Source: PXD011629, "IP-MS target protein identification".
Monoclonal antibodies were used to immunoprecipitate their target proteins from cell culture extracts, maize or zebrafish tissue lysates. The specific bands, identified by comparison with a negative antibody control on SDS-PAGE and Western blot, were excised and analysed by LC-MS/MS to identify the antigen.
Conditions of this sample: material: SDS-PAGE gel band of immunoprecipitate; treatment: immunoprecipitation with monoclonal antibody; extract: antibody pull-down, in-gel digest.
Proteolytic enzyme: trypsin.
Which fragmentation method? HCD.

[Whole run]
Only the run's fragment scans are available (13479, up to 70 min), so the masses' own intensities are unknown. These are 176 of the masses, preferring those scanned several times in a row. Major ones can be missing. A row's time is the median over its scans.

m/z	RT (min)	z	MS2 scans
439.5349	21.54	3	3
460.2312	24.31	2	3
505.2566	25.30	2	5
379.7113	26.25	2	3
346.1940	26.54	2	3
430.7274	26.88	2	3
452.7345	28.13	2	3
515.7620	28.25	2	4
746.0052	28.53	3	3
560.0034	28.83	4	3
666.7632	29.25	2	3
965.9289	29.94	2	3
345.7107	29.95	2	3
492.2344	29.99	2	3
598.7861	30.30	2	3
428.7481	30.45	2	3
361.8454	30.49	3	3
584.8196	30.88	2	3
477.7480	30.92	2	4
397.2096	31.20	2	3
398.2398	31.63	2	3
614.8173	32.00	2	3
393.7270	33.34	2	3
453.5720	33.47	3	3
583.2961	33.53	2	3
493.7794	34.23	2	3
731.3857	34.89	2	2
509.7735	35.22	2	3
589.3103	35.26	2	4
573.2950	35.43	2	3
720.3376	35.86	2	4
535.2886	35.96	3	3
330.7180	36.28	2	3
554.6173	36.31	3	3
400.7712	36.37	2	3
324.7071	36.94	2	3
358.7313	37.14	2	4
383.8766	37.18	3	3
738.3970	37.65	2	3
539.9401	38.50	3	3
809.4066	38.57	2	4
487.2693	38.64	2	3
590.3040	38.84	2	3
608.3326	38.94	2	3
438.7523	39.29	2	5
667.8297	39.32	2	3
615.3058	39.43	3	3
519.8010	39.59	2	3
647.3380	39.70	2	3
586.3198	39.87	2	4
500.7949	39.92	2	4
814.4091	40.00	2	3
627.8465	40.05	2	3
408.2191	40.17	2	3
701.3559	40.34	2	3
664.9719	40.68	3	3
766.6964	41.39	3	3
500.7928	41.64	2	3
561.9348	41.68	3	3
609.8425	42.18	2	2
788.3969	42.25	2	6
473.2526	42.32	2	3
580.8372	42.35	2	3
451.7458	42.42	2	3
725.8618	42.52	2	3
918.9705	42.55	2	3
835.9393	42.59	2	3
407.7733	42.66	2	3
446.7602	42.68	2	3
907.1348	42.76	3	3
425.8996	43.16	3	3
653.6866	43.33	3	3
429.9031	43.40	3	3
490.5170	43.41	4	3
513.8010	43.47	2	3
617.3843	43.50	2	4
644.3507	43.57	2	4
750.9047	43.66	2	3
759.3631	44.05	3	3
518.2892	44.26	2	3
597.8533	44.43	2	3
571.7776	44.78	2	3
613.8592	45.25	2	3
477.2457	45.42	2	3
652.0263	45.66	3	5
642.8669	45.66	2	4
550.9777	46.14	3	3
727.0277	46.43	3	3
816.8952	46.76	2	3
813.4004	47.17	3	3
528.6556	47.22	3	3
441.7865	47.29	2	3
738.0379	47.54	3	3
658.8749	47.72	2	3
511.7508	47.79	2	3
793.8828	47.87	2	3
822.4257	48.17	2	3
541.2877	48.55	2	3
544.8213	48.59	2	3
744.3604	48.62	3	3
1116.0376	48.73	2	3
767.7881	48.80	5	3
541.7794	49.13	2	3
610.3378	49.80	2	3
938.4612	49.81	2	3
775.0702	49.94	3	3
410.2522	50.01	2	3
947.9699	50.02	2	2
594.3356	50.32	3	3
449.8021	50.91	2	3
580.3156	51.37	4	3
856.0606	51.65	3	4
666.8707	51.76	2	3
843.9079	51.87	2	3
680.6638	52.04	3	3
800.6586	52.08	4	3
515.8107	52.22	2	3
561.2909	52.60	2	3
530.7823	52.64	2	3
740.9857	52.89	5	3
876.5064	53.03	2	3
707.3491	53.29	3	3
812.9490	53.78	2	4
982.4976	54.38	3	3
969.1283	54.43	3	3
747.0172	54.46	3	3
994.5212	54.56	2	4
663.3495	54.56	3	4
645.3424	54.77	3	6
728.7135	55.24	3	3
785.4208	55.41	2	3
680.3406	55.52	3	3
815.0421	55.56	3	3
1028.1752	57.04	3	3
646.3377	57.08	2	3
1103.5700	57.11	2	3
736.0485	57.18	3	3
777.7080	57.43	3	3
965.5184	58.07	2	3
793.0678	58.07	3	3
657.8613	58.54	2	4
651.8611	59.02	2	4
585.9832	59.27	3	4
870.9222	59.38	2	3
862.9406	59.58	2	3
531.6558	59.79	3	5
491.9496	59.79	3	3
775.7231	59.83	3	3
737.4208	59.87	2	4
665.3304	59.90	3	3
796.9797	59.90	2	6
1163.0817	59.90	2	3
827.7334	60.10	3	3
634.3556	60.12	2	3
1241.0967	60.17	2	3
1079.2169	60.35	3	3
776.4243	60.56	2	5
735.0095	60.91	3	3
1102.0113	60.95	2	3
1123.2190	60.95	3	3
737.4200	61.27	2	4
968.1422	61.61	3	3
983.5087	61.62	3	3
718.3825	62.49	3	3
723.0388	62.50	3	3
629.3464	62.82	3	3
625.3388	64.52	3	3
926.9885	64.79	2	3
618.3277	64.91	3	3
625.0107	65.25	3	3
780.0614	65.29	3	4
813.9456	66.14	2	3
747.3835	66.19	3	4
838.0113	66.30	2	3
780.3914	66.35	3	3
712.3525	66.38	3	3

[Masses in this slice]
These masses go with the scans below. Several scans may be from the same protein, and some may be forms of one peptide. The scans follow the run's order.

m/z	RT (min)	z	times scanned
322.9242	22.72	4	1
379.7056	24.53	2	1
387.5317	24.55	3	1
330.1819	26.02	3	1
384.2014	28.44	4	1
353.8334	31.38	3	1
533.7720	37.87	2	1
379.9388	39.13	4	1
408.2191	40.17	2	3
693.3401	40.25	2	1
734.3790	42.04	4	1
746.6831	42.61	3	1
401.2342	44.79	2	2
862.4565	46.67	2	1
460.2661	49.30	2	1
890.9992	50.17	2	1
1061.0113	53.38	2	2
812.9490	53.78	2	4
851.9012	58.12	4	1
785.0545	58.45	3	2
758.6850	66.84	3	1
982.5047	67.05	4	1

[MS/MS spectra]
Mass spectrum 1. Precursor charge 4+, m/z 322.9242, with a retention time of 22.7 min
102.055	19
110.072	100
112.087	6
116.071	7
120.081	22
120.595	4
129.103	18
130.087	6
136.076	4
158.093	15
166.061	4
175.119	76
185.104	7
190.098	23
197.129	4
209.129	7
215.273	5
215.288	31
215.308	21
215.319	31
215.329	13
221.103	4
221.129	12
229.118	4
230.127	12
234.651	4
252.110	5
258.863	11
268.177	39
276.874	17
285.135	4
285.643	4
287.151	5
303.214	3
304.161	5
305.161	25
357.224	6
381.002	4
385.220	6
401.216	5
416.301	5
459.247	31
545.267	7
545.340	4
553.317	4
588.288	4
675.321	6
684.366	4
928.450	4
Peptide: KRVETSEHFR, probability 90%
Fragment assignments:
175.119: y1
459.247: y3
230.127: y3++
588.288: y4
675.321: y5
158.093: y1-NH3
305.161: y2-NH3
285.643: y4-H2O++
268.177: b2-NH3
684.366: b6-NH3
229.118: internal VE
285.135: internal HF
385.220: internal RVE
102.055: Imm-E
110.072: Imm-H
112.087: Imm-R-NH3
120.081: Imm-F

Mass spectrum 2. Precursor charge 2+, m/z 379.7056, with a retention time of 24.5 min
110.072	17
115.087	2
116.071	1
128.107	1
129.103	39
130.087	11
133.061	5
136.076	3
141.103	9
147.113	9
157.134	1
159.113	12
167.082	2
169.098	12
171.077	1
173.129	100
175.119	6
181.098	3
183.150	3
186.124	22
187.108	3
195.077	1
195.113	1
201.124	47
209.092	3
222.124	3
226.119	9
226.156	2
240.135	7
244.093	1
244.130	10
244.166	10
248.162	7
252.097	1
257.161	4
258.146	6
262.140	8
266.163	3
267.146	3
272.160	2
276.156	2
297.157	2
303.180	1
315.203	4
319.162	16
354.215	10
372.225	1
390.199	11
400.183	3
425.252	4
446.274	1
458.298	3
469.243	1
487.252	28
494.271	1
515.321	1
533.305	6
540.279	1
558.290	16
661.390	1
Peptide: SLAPAGKD, probability 98%
Fragment assignments:
262.140: y2
319.162: y3
390.199: y4
487.252: y5
244.130: y5++
558.290: y6
201.124: b2
272.160: b3
469.243: y5-H2O
540.279: y6-H2O
173.129: a2
244.166: a3
141.103: internal AP-CO
169.098: internal AP
186.124: internal GK
226.119: internal PAG
240.135: internal APA
257.161: internal AGK
297.157: internal APAG
354.215: internal PAGK

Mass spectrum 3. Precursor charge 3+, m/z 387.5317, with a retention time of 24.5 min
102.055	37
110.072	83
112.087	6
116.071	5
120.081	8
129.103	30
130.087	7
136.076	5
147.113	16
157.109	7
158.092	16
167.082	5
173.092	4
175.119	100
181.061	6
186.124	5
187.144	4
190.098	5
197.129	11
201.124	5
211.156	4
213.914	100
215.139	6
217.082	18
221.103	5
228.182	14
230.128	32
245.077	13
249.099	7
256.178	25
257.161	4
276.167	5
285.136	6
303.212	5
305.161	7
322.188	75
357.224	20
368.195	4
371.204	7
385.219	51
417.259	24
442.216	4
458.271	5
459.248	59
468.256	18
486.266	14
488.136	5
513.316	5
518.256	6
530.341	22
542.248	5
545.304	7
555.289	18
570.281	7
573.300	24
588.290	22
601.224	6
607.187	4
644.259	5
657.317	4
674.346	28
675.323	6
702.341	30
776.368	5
Compared with scan 1, this peptide measures about 128.09 Da lighter. Shared peaks include scan 1's y1, y3, y3++, y4 and y5.
Peptide: RVETSEHFR, probability 99%
Fragment assignments:
175.119: y1
322.188: y2
459.248: y3
230.128: y3++
588.290: y4
675.323: y5
776.368: y6
256.178: b2
385.219: b3
486.266: b4
573.300: b5
702.341: b6
157.109: y1-H2O
158.092: y1-NH3
305.161: y2-NH3
442.216: y3-NH3
570.281: y4-H2O
657.317: y5-H2O
120.081: b2-NH3++
368.195: b3-NH3
468.256: b4-H2O
555.289: b5-H2O
228.182: a2
357.224: a3
458.271: a4
545.304: a5
674.346: a6
217.082: internal SE
285.136: internal HF
102.055: Imm-E
110.072: Imm-H
112.087: Imm-R-NH3

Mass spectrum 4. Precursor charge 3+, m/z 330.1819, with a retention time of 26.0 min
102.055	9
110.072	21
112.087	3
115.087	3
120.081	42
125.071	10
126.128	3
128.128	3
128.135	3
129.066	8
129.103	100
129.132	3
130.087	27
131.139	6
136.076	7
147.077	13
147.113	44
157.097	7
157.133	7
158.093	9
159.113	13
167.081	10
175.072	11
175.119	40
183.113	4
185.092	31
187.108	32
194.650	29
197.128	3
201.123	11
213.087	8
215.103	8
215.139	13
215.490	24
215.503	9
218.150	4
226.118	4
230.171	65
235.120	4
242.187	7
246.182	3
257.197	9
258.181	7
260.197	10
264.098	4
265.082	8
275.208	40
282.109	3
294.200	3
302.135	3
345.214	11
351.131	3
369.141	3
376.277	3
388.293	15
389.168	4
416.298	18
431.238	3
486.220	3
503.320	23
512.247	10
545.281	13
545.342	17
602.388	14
Peptide: DPSSVDIKK, probability 99%
Fragment assignments:
147.113: y1
275.208: y2
388.293: y3
194.650: y3++
503.320: y4
602.388: y5
345.214: y6++
213.087: b2
486.220: b5
129.103: y1-H2O
130.087: y1-NH3
257.197: y2-H2O
258.181: y2-NH3
282.109: b3-H2O
369.141: b4-H2O
185.092: a2
302.135: internal SVD
389.168: internal SSVD

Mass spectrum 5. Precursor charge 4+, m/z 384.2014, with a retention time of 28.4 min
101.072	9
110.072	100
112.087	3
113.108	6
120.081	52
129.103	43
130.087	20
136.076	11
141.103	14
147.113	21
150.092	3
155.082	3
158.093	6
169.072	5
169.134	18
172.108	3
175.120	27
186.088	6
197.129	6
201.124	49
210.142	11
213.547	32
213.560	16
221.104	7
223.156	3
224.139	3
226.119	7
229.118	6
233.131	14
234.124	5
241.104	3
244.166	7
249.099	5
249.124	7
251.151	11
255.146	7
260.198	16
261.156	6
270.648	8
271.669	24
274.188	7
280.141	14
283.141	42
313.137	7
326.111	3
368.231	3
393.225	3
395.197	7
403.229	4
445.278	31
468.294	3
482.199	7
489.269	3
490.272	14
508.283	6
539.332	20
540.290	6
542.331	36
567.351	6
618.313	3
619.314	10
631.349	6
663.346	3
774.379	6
Peptide: M[Oxidation]LLHSEQHPGQLK, probability 90%
Fragment assignments:
147.113: y1
260.198: y2
445.278: y4
542.331: y5
271.669: y5++
129.103: y1-H2O
130.087: y1-NH3
197.129: b2-CH4SO
663.346: b6-CH4SO
233.131: a2
283.141: internal PGQ
482.199: internal HSEQ
101.072: Imm-Q
110.072: Imm-H

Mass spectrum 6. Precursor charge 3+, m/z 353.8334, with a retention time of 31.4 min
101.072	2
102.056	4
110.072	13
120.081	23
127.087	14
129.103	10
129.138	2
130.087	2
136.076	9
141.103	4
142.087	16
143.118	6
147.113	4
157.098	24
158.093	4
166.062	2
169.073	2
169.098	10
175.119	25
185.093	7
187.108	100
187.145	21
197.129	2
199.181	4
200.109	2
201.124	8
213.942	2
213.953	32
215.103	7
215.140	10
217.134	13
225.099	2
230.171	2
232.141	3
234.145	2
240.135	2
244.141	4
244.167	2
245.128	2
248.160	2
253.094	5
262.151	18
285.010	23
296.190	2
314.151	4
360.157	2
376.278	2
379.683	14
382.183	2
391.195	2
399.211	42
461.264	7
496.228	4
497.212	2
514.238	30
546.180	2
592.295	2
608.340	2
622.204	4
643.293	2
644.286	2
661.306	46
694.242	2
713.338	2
Peptide: DVSPFDHSR, probability 99%
Fragment assignments:
175.119: y1
262.151: y2
399.211: y3
200.109: y3++
514.238: y4
661.306: y5
379.683: y6++
215.103: b2
158.093: y1-NH3
244.141: y2-H2O
245.128: y2-NH3
382.183: y3-NH3
496.228: y4-H2O
497.212: y4-NH3
643.293: y5-H2O
644.286: y5-NH3
187.108: a2
157.098: internal SP-CO
185.093: internal SP
225.099: internal HS
253.094: internal DH
360.157: internal PFD
110.072: Imm-H
120.081: Imm-F

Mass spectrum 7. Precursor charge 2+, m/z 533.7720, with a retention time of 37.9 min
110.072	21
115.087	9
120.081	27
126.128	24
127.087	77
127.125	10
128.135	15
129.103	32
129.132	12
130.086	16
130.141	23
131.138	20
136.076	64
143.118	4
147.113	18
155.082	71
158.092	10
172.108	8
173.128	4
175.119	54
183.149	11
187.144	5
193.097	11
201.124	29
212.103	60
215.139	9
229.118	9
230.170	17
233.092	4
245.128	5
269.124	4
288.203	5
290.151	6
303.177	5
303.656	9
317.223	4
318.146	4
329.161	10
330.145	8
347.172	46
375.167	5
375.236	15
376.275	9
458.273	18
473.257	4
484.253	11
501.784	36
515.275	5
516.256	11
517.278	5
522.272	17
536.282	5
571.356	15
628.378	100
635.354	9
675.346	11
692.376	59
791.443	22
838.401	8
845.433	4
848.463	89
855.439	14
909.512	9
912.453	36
Peptide: GPGYGIM[Oxidation]SIR, probability 80% or GPGYGLM[Oxidation]SIR, probability 20%
Fragment assignments (top candidate):
175.119: y1
288.203: y2
375.236: y3
522.272: y4
635.354: y5
692.376: y6
855.439: y7
912.453: y8
155.082: b2
212.103: b3
375.167: b4
158.092: y1-NH3
458.273: y4-CH4SO
571.356: y5-CH4SO
628.378: y6-CH4SO
675.346: y6-NH3
791.443: y7-CH4SO
848.463: y8-CH4SO
127.087: a2
347.172: a4
318.146: internal PGY
136.076: Imm-Y

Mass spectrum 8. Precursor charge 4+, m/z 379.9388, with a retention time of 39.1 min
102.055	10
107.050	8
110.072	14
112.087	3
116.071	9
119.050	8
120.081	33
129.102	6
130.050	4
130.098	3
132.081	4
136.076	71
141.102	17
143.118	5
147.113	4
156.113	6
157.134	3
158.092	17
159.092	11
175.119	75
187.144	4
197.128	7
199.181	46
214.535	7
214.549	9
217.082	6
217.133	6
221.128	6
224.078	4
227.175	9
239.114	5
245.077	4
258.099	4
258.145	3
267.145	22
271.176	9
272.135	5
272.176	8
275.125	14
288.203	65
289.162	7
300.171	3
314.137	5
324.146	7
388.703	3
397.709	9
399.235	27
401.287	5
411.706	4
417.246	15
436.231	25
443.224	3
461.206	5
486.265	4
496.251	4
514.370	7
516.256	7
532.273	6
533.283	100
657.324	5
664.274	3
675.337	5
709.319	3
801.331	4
Peptide: no reliable match

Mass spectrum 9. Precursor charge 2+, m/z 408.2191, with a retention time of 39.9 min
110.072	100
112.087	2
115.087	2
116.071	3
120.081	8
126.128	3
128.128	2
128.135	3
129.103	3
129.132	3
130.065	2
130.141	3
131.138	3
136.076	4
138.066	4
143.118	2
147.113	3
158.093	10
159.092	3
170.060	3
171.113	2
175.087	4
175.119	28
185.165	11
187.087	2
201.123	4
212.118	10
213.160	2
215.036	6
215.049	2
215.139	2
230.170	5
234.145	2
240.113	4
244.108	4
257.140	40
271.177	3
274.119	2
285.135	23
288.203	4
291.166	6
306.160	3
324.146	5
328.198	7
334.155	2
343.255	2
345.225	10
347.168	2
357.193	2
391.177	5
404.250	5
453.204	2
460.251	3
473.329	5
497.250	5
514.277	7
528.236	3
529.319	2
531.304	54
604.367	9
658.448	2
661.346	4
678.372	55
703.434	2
Peptide: none found

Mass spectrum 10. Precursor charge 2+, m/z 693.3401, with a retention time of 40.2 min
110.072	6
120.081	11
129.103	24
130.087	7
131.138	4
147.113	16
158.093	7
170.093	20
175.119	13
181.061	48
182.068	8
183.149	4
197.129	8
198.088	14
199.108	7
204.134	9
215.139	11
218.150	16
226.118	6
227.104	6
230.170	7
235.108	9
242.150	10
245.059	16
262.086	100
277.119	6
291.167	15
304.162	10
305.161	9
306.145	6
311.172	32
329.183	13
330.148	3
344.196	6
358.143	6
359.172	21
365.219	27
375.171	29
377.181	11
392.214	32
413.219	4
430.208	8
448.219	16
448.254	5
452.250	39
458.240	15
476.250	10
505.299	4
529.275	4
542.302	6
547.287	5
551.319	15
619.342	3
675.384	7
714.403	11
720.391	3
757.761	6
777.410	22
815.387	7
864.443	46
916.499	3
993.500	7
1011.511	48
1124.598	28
Peptide: NM[Oxidation]LFSGTNITSGK, probability 99%
Fragment assignments:
147.113: y1
204.134: y2
291.167: y3
392.214: y4
505.299: y5
619.342: y6
720.391: y7
777.410: y8
864.443: y9
1011.511: y10
1124.598: y11
262.086: b2
375.171: b3
129.103: y1-H2O
130.087: y1-NH3
993.500: y10-H2O
198.088: b2-CH4SO
245.059: b2-NH3
311.172: b3-CH4SO
358.143: b3-NH3
458.240: b4-CH4SO
197.129: internal IT-H2O
215.139: internal IT
235.108: internal FS
329.183: internal TNI
120.081: Imm-F

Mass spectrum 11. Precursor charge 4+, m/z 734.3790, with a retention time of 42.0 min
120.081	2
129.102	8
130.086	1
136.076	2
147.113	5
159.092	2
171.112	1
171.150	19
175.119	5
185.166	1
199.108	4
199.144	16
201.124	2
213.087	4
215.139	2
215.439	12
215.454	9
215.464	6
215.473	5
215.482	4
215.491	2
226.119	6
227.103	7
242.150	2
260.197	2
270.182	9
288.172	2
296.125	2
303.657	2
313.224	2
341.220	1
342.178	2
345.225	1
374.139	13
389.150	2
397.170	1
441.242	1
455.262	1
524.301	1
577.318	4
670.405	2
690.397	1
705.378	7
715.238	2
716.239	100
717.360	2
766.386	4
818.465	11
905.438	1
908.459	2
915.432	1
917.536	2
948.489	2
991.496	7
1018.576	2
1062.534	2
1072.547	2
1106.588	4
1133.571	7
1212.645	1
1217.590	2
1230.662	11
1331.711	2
Peptide: VVAAPQRPGTEPQPEM[Oxidation]PDTVLQSETLK, probability 99%
Fragment assignments:
147.113: y1
260.197: y2
577.318: y5
705.378: y6
818.465: y7
917.536: y8
1018.576: y9
1230.662: y11
199.144: b2
270.182: b3
341.220: b4
1106.588: b11
1331.711: b13
129.102: y1-H2O
130.086: y1-NH3
1212.645: y11-H2O
171.150: a2
313.224: a4
242.150: internal VAA
374.139: internal PEM[Oxidation]

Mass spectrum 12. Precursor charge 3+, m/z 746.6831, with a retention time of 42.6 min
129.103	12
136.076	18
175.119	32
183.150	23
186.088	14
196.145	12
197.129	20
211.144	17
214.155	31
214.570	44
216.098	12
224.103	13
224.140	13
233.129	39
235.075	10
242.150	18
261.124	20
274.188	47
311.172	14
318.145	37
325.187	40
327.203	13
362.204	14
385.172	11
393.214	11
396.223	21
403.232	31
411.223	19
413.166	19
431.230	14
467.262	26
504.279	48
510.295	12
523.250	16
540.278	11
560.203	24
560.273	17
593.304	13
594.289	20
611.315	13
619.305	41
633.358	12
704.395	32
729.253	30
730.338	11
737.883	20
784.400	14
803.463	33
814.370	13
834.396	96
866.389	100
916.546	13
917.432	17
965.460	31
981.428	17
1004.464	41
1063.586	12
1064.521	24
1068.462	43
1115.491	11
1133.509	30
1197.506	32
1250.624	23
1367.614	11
Peptide: GSPLNAAPYGIESM[Oxidation]SQDTEVR, probability 99%
Fragment assignments:
175.119: y1
274.188: y2
403.232: y3
504.279: y4
619.305: y5
834.396: y7
981.428: y8
1068.462: y9
1197.506: y10
1367.614: y12
814.370: y14++
540.278: b6
611.315: b7
730.338: y6-NH3
917.432: y8-CH4SO
1004.464: y9-CH4SO
1133.509: y10-CH4SO
224.103: b3-H2O
523.250: b6-NH3
593.304: b7-H2O
594.289: b7-NH3
318.145: internal PYG
325.187: internal PLN
396.223: internal PLNA
431.230: internal PYGI
467.262: internal PLNAA
560.273: internal PYGIE
136.076: Imm-Y
Likely interfering peptide: QSDVM[Oxidation]IVAGTLTNK (2+, m/z 746.89): b2 216.098, y3 362.204, y6 633.358, y7 704.395, y8 803.463, y9 916.546, y10 1063.586

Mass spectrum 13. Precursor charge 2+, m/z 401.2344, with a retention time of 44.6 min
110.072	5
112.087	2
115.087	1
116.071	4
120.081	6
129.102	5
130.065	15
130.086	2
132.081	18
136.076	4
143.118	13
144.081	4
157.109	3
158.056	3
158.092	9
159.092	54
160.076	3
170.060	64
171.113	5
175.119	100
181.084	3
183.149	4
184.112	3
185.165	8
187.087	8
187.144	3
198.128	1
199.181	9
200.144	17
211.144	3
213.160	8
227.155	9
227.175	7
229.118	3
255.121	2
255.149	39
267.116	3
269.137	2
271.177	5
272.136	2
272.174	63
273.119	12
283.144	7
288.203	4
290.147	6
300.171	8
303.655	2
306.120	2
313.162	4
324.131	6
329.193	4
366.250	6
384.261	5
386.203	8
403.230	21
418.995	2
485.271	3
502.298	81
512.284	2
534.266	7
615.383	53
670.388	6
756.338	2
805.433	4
Peptide: unidentified

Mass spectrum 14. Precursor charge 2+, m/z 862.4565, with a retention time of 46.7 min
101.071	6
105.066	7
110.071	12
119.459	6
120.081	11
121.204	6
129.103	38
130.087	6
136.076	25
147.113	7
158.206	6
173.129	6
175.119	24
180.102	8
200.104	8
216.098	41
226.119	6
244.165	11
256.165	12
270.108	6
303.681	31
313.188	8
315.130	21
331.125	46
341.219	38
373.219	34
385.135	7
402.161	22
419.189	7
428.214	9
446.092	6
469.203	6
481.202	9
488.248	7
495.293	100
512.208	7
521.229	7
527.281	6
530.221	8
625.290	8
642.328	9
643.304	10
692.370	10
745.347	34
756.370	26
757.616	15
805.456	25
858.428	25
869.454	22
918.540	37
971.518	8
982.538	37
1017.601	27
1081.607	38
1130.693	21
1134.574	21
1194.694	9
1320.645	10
Peptide: SQDAQLVLLNM[Oxidation]PGPPK, probability 99%
Fragment assignments:
147.113: y1
244.165: y2
341.219: y3
495.293: y5
642.328: y6
756.370: y7
869.454: y8
982.538: y9
1081.607: y10
1194.694: y11
216.098: b2
331.125: b3
402.161: b4
530.221: b5
643.304: b6
129.103: y1-H2O
130.087: y1-NH3
692.370: y7-CH4SO
805.456: y8-CH4SO
918.540: y9-CH4SO
1130.693: y11-CH4SO
385.135: b4-NH3
512.208: b5-H2O
625.290: b6-H2O
200.104: internal AQ
313.188: internal AQL
315.130: internal QDA
428.214: internal DAQL
101.071: Imm-Q

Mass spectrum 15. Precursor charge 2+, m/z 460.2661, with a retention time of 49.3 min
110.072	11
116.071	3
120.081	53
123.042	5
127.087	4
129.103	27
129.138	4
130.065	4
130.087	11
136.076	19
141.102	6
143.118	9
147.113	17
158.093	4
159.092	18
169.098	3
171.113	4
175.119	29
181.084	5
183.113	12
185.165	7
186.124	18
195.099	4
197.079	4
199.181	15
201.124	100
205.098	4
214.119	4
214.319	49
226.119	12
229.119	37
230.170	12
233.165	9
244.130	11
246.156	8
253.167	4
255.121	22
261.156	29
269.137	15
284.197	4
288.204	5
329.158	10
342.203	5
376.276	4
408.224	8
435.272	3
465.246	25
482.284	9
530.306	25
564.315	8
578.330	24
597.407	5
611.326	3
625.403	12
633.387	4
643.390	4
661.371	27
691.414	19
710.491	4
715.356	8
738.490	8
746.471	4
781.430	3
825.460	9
Peptide: DLLLGFNK, probability 99%
Fragment assignments:
147.113: y1
261.156: y2
408.224: y3
465.246: y4
578.330: y5
691.414: y6
229.119: b2
342.203: b3
129.103: y1-H2O
130.087: y1-NH3
244.130: y2-NH3
201.124: a2
284.197: internal LLG
120.081: Imm-F

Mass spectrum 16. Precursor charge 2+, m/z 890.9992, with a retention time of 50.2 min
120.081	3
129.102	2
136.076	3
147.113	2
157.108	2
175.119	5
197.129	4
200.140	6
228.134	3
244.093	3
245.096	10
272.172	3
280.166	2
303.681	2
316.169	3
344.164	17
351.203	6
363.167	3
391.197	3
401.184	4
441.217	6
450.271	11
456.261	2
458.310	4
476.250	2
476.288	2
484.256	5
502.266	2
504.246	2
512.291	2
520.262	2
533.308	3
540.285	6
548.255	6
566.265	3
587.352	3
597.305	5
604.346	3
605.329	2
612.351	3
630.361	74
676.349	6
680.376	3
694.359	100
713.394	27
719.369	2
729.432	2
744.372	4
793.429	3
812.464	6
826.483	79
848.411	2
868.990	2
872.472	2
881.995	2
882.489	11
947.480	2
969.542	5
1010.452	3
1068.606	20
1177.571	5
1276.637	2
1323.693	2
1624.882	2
Peptide: RTGAIVDVPVGEELLGR, probability 99%
Fragment assignments:
175.119: y1
458.310: y4
587.352: y5
969.542: y9
1068.606: y10
1624.882: y16
713.394: b7
812.464: b8
533.308: b11++
1323.693: b13
157.108: y1-H2O
881.995: precursor-H2O++
882.489: precursor-NH3++

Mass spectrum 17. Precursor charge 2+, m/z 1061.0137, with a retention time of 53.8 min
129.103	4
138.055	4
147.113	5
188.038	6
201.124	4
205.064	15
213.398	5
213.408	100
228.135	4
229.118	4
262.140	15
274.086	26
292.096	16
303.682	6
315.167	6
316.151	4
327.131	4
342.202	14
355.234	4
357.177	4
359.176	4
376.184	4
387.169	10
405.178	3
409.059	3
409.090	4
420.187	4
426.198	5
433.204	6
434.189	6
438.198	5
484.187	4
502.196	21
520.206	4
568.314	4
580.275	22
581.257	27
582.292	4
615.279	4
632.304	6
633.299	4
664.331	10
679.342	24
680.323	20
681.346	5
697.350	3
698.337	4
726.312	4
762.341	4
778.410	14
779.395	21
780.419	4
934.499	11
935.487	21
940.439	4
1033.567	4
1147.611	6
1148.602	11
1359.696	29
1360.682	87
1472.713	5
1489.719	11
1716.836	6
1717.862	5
Peptide: GM[Oxidation]SLNLEPDN[Deamidated]VGVVVFGNDK, probability 75% or GM[Oxidation]SLN[Deamidated]LEPDNVGVVVFGNDK, probability 15%
Fragment assignments (top candidate):
147.113: y1
262.140: y2
376.184: y3
433.204: y4
580.275: y5
679.342: y6
778.410: y7
934.499: y9
1033.567: y10
1148.602: y11
1360.682: y13
1489.719: y14
1716.836: y16
205.064: b2
292.096: b3
405.178: b4
632.304: b6
129.103: y1-H2O
274.086: b3-H2O
387.169: b4-H2O
502.196: b5-NH3
615.279: b6-NH3
697.350: b7-CH4SO
201.124: internal SL
228.135: internal LN
315.167: internal SLN
355.234: internal VGVV
357.177: internal NLE

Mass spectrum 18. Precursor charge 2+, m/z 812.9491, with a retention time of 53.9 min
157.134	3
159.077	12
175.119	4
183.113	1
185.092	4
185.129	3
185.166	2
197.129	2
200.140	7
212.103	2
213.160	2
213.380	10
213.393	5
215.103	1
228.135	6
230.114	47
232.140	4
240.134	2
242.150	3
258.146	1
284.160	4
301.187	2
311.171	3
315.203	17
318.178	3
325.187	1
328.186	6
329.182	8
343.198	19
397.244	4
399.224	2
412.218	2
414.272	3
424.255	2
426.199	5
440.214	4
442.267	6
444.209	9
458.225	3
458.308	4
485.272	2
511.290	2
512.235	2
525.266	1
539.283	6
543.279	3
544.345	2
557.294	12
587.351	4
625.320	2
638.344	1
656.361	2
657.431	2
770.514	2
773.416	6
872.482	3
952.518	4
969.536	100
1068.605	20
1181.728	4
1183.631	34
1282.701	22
Against scan 16, the neutral mass is about 156.10 Da lighter. Recurring here: that scan's y1, y4, y5, y9 and y10. Moved by the same mass: that scan's b7 to 557.294 (b6 here), b8 to 656.361 (b7 here).
Peptide: TGAIVDVPVGEELLGR, probability 99%
Fragment assignments:
175.119: y1
232.140: y2
458.308: y4
587.351: y5
773.416: y7
872.482: y8
969.536: y9
485.272: y9++
1068.605: y10
1183.631: y11
1282.701: y12
159.077: b2
230.114: b3
343.198: b4
442.267: b5
557.294: b6
656.361: b7
952.518: y9-NH3
212.103: b3-H2O
325.187: b4-H2O
424.255: b5-H2O
539.283: b6-H2O
638.344: b7-H2O
315.203: a4
414.272: a5
157.134: internal AI-CO
185.129: internal AI
185.166: internal IV-CO
197.129: internal VP
213.160: internal IV
215.103: internal VD
242.150: internal GAI
328.186: internal IVD
399.224: internal AIVD
512.235: internal PVGEE
625.320: internal PVGEEL
Likely interfering peptide: NLTNPNTVIILIGNK (2+, m/z 812.47): b2 228.135, y3 318.178, b3 329.182, y5 544.345, y6 657.431, y7 770.514, y11 1181.728

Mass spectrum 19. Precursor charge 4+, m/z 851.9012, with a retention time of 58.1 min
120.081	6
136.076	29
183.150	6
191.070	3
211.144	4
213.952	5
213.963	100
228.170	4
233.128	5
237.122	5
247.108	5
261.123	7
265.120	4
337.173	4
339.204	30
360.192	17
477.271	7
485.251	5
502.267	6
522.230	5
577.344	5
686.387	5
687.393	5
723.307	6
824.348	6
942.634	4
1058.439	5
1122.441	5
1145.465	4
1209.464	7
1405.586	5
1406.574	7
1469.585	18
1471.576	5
Peptide: YTIVVSATASDAAPLQYLAPYSGC[Carbamidomethyl]SM[Oxidation]GEYFR, probability 60%
Fragment assignments:
485.251: y3
1122.441: y9
1209.464: y10
1469.585: y12
265.120: b2
477.271: b4
1058.439: y9-CH4SO
1145.465: y10-CH4SO
1405.586: y12-CH4SO
247.108: b2-H2O
360.192: b3-H2O
237.122: a2
339.204: internal PLQ
502.267: internal PLQY
686.387: internal PLQYLA
120.081: Imm-F
136.076: Imm-Y

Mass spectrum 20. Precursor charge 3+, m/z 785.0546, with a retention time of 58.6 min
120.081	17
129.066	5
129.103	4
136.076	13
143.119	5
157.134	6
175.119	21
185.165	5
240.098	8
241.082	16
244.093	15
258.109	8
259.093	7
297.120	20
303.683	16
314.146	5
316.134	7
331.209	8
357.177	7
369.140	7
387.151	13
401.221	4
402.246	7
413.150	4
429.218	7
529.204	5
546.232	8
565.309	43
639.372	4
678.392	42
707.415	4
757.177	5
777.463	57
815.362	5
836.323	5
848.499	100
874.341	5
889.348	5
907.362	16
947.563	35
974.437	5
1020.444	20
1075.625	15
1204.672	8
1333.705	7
Peptide: QGQYS[Formyl]PM[Oxidation]AIEEQVAVIYAGVR, probability 70%
Fragment assignments:
175.119: y1
331.209: y3
402.246: y4
565.309: y5
678.392: y6
777.463: y7
848.499: y8
947.563: y9
1075.625: y10
1204.672: y11
1333.705: y12
314.146: b3
836.323: b7
907.362: b8
1020.444: b9
297.120: b3-NH3
889.348: b8-H2O
129.066: internal AG
240.098: internal EQ-H2O
241.082: internal EE-H2O
258.109: internal EQ
259.093: internal EE
316.134: internal PM[Oxidation]A
357.177: internal EQV
369.140: internal EEQ-H2O
387.151: internal EEQ
429.218: internal PM[Oxidation]AI
136.076: Imm-Y

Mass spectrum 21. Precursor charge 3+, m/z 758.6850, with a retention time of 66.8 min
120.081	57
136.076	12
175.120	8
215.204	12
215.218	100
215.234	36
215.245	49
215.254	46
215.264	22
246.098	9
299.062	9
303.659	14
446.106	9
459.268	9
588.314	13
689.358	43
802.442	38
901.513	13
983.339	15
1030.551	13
Peptide: QGDENYM[Oxidation]EFLEVLTEGLNR as its M+1 isotope, probability 90%
Fragment assignments:
175.120: y1
459.268: y4
588.314: y5
689.358: y6
802.442: y7
901.513: y8
1030.551: y9
983.339: b8
120.081: Imm-F
136.076: Imm-Y

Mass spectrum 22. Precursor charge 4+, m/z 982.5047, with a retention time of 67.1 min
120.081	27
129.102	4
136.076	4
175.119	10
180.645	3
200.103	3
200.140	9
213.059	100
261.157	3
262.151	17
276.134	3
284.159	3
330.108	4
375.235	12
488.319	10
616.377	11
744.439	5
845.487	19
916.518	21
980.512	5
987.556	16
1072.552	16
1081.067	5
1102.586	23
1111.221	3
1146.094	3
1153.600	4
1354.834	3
Peptide: QVAGTMKLELAQYREVAAFAQFGSDLDAATQQLLSR, probability 90%
Fragment assignments:
175.119: y1
262.151: y2
375.235: y3
488.319: y4
616.377: y5
744.439: y6
845.487: y7
916.518: y8
987.556: y9
1102.586: y10
980.512: b18++
1153.600: b21++
1081.067: b20-NH3++
200.140: a2
200.103: internal AQ
276.134: internal QF
120.081: Imm-F
136.076: Imm-Y

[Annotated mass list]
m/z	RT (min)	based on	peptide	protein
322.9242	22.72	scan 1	KRVETSEHFR	TMPO
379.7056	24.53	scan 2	SLAPAGKD	PYCR1
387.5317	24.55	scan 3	RVETSEHFR	TMPO
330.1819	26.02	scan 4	DPSSVDIKK	PTPN1
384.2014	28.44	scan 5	M[Oxidation]LLHSEQHPGQLK	PYCR1
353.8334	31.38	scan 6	DVSPFDHSR	PTPN1
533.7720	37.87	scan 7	GPGYGIM[Oxidation]SIR (I or L uncertain)	BCKDHA
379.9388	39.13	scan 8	unknown	-
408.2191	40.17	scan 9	unknown	-
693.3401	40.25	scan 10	NM[Oxidation]LFSGTNITSGK	ATP2A3
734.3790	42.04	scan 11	VVAAPQRPGTEPQPEM[Oxidation]PDTVLQSETLK	LETM1
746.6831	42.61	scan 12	GSPLNAAPYGIESM[Oxidation]SQDTEVR	PTPN1
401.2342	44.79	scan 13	unknown	-
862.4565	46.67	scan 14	SQDAQLVLLNM[Oxidation]PGPPK	SLC12A7
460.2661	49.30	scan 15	DLLLGFNK	ITM2A
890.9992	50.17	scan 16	RTGAIVDVPVGEELLGR	ATP5F1A
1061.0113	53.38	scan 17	GM[Oxidation]SLNLEPDN[Deamidated]VGVVVFGNDK (site uncertain)	ATP5F1A
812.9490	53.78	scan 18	TGAIVDVPVGEELLGR	ATP5F1A
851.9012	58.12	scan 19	YTIVVSATASDAAPLQYLAPYSGC[Carbamidomethyl]SM[Oxidation]GEYFR (uncertain)	ATP5F1A, if the peptide is right
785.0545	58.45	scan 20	QGQYS[Formyl]PM[Oxidation]AIEEQVAVIYAGVR (uncertain)	ATP5F1A, if the peptide is right
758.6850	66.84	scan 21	QGDENYM[Oxidation]EFLEVLTEGLNR as its M+1 isotope	SLC12A7
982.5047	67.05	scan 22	QVAGTMKLELAQYREVAAFAQFGSDLDAATQQLLSR	ATP5F1A

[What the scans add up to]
- Scans 1 and 3: 2 peptides of Lamina-associated polypeptide 2, isoforms beta/gamma (TMPO, P42167, Homo sapiens). These scans cover residues 260-269 of its 454 residues.
- Scans 2 and 5: 2 peptides of Pyrroline-5-carboxylate reductase 1, mitochondrial (PYCR1, P32322, Homo sapiens). These scans cover residues 216-228 and 312-319 of its 319 residues.
- Scans 4, 6 and 12: 3 peptides of Tyrosine-protein phosphatase non-receptor type 1 (PTPN1, P18031, Homo sapiens). These scans cover residues 48-56, 240-248 and 351-371 of its 435 residues.
- Scans 14 and 21: 2 peptides of Solute carrier family 12 member 7 (SLC12A7, Q9Y666, Homo sapiens). These scans cover residues 1031-1046 and 1049-1067 of its 1083 residues.
- Scans 16, 17, 18 and 22: 4 peptides of ATP synthase F(1) complex subunit alpha, mitochondrial (ATP5F1A, P25705, Homo sapiens). These scans cover residues 104-123, 133-149 and 428-463 of its 553 residues. Scans 19 and 20 may belong here too.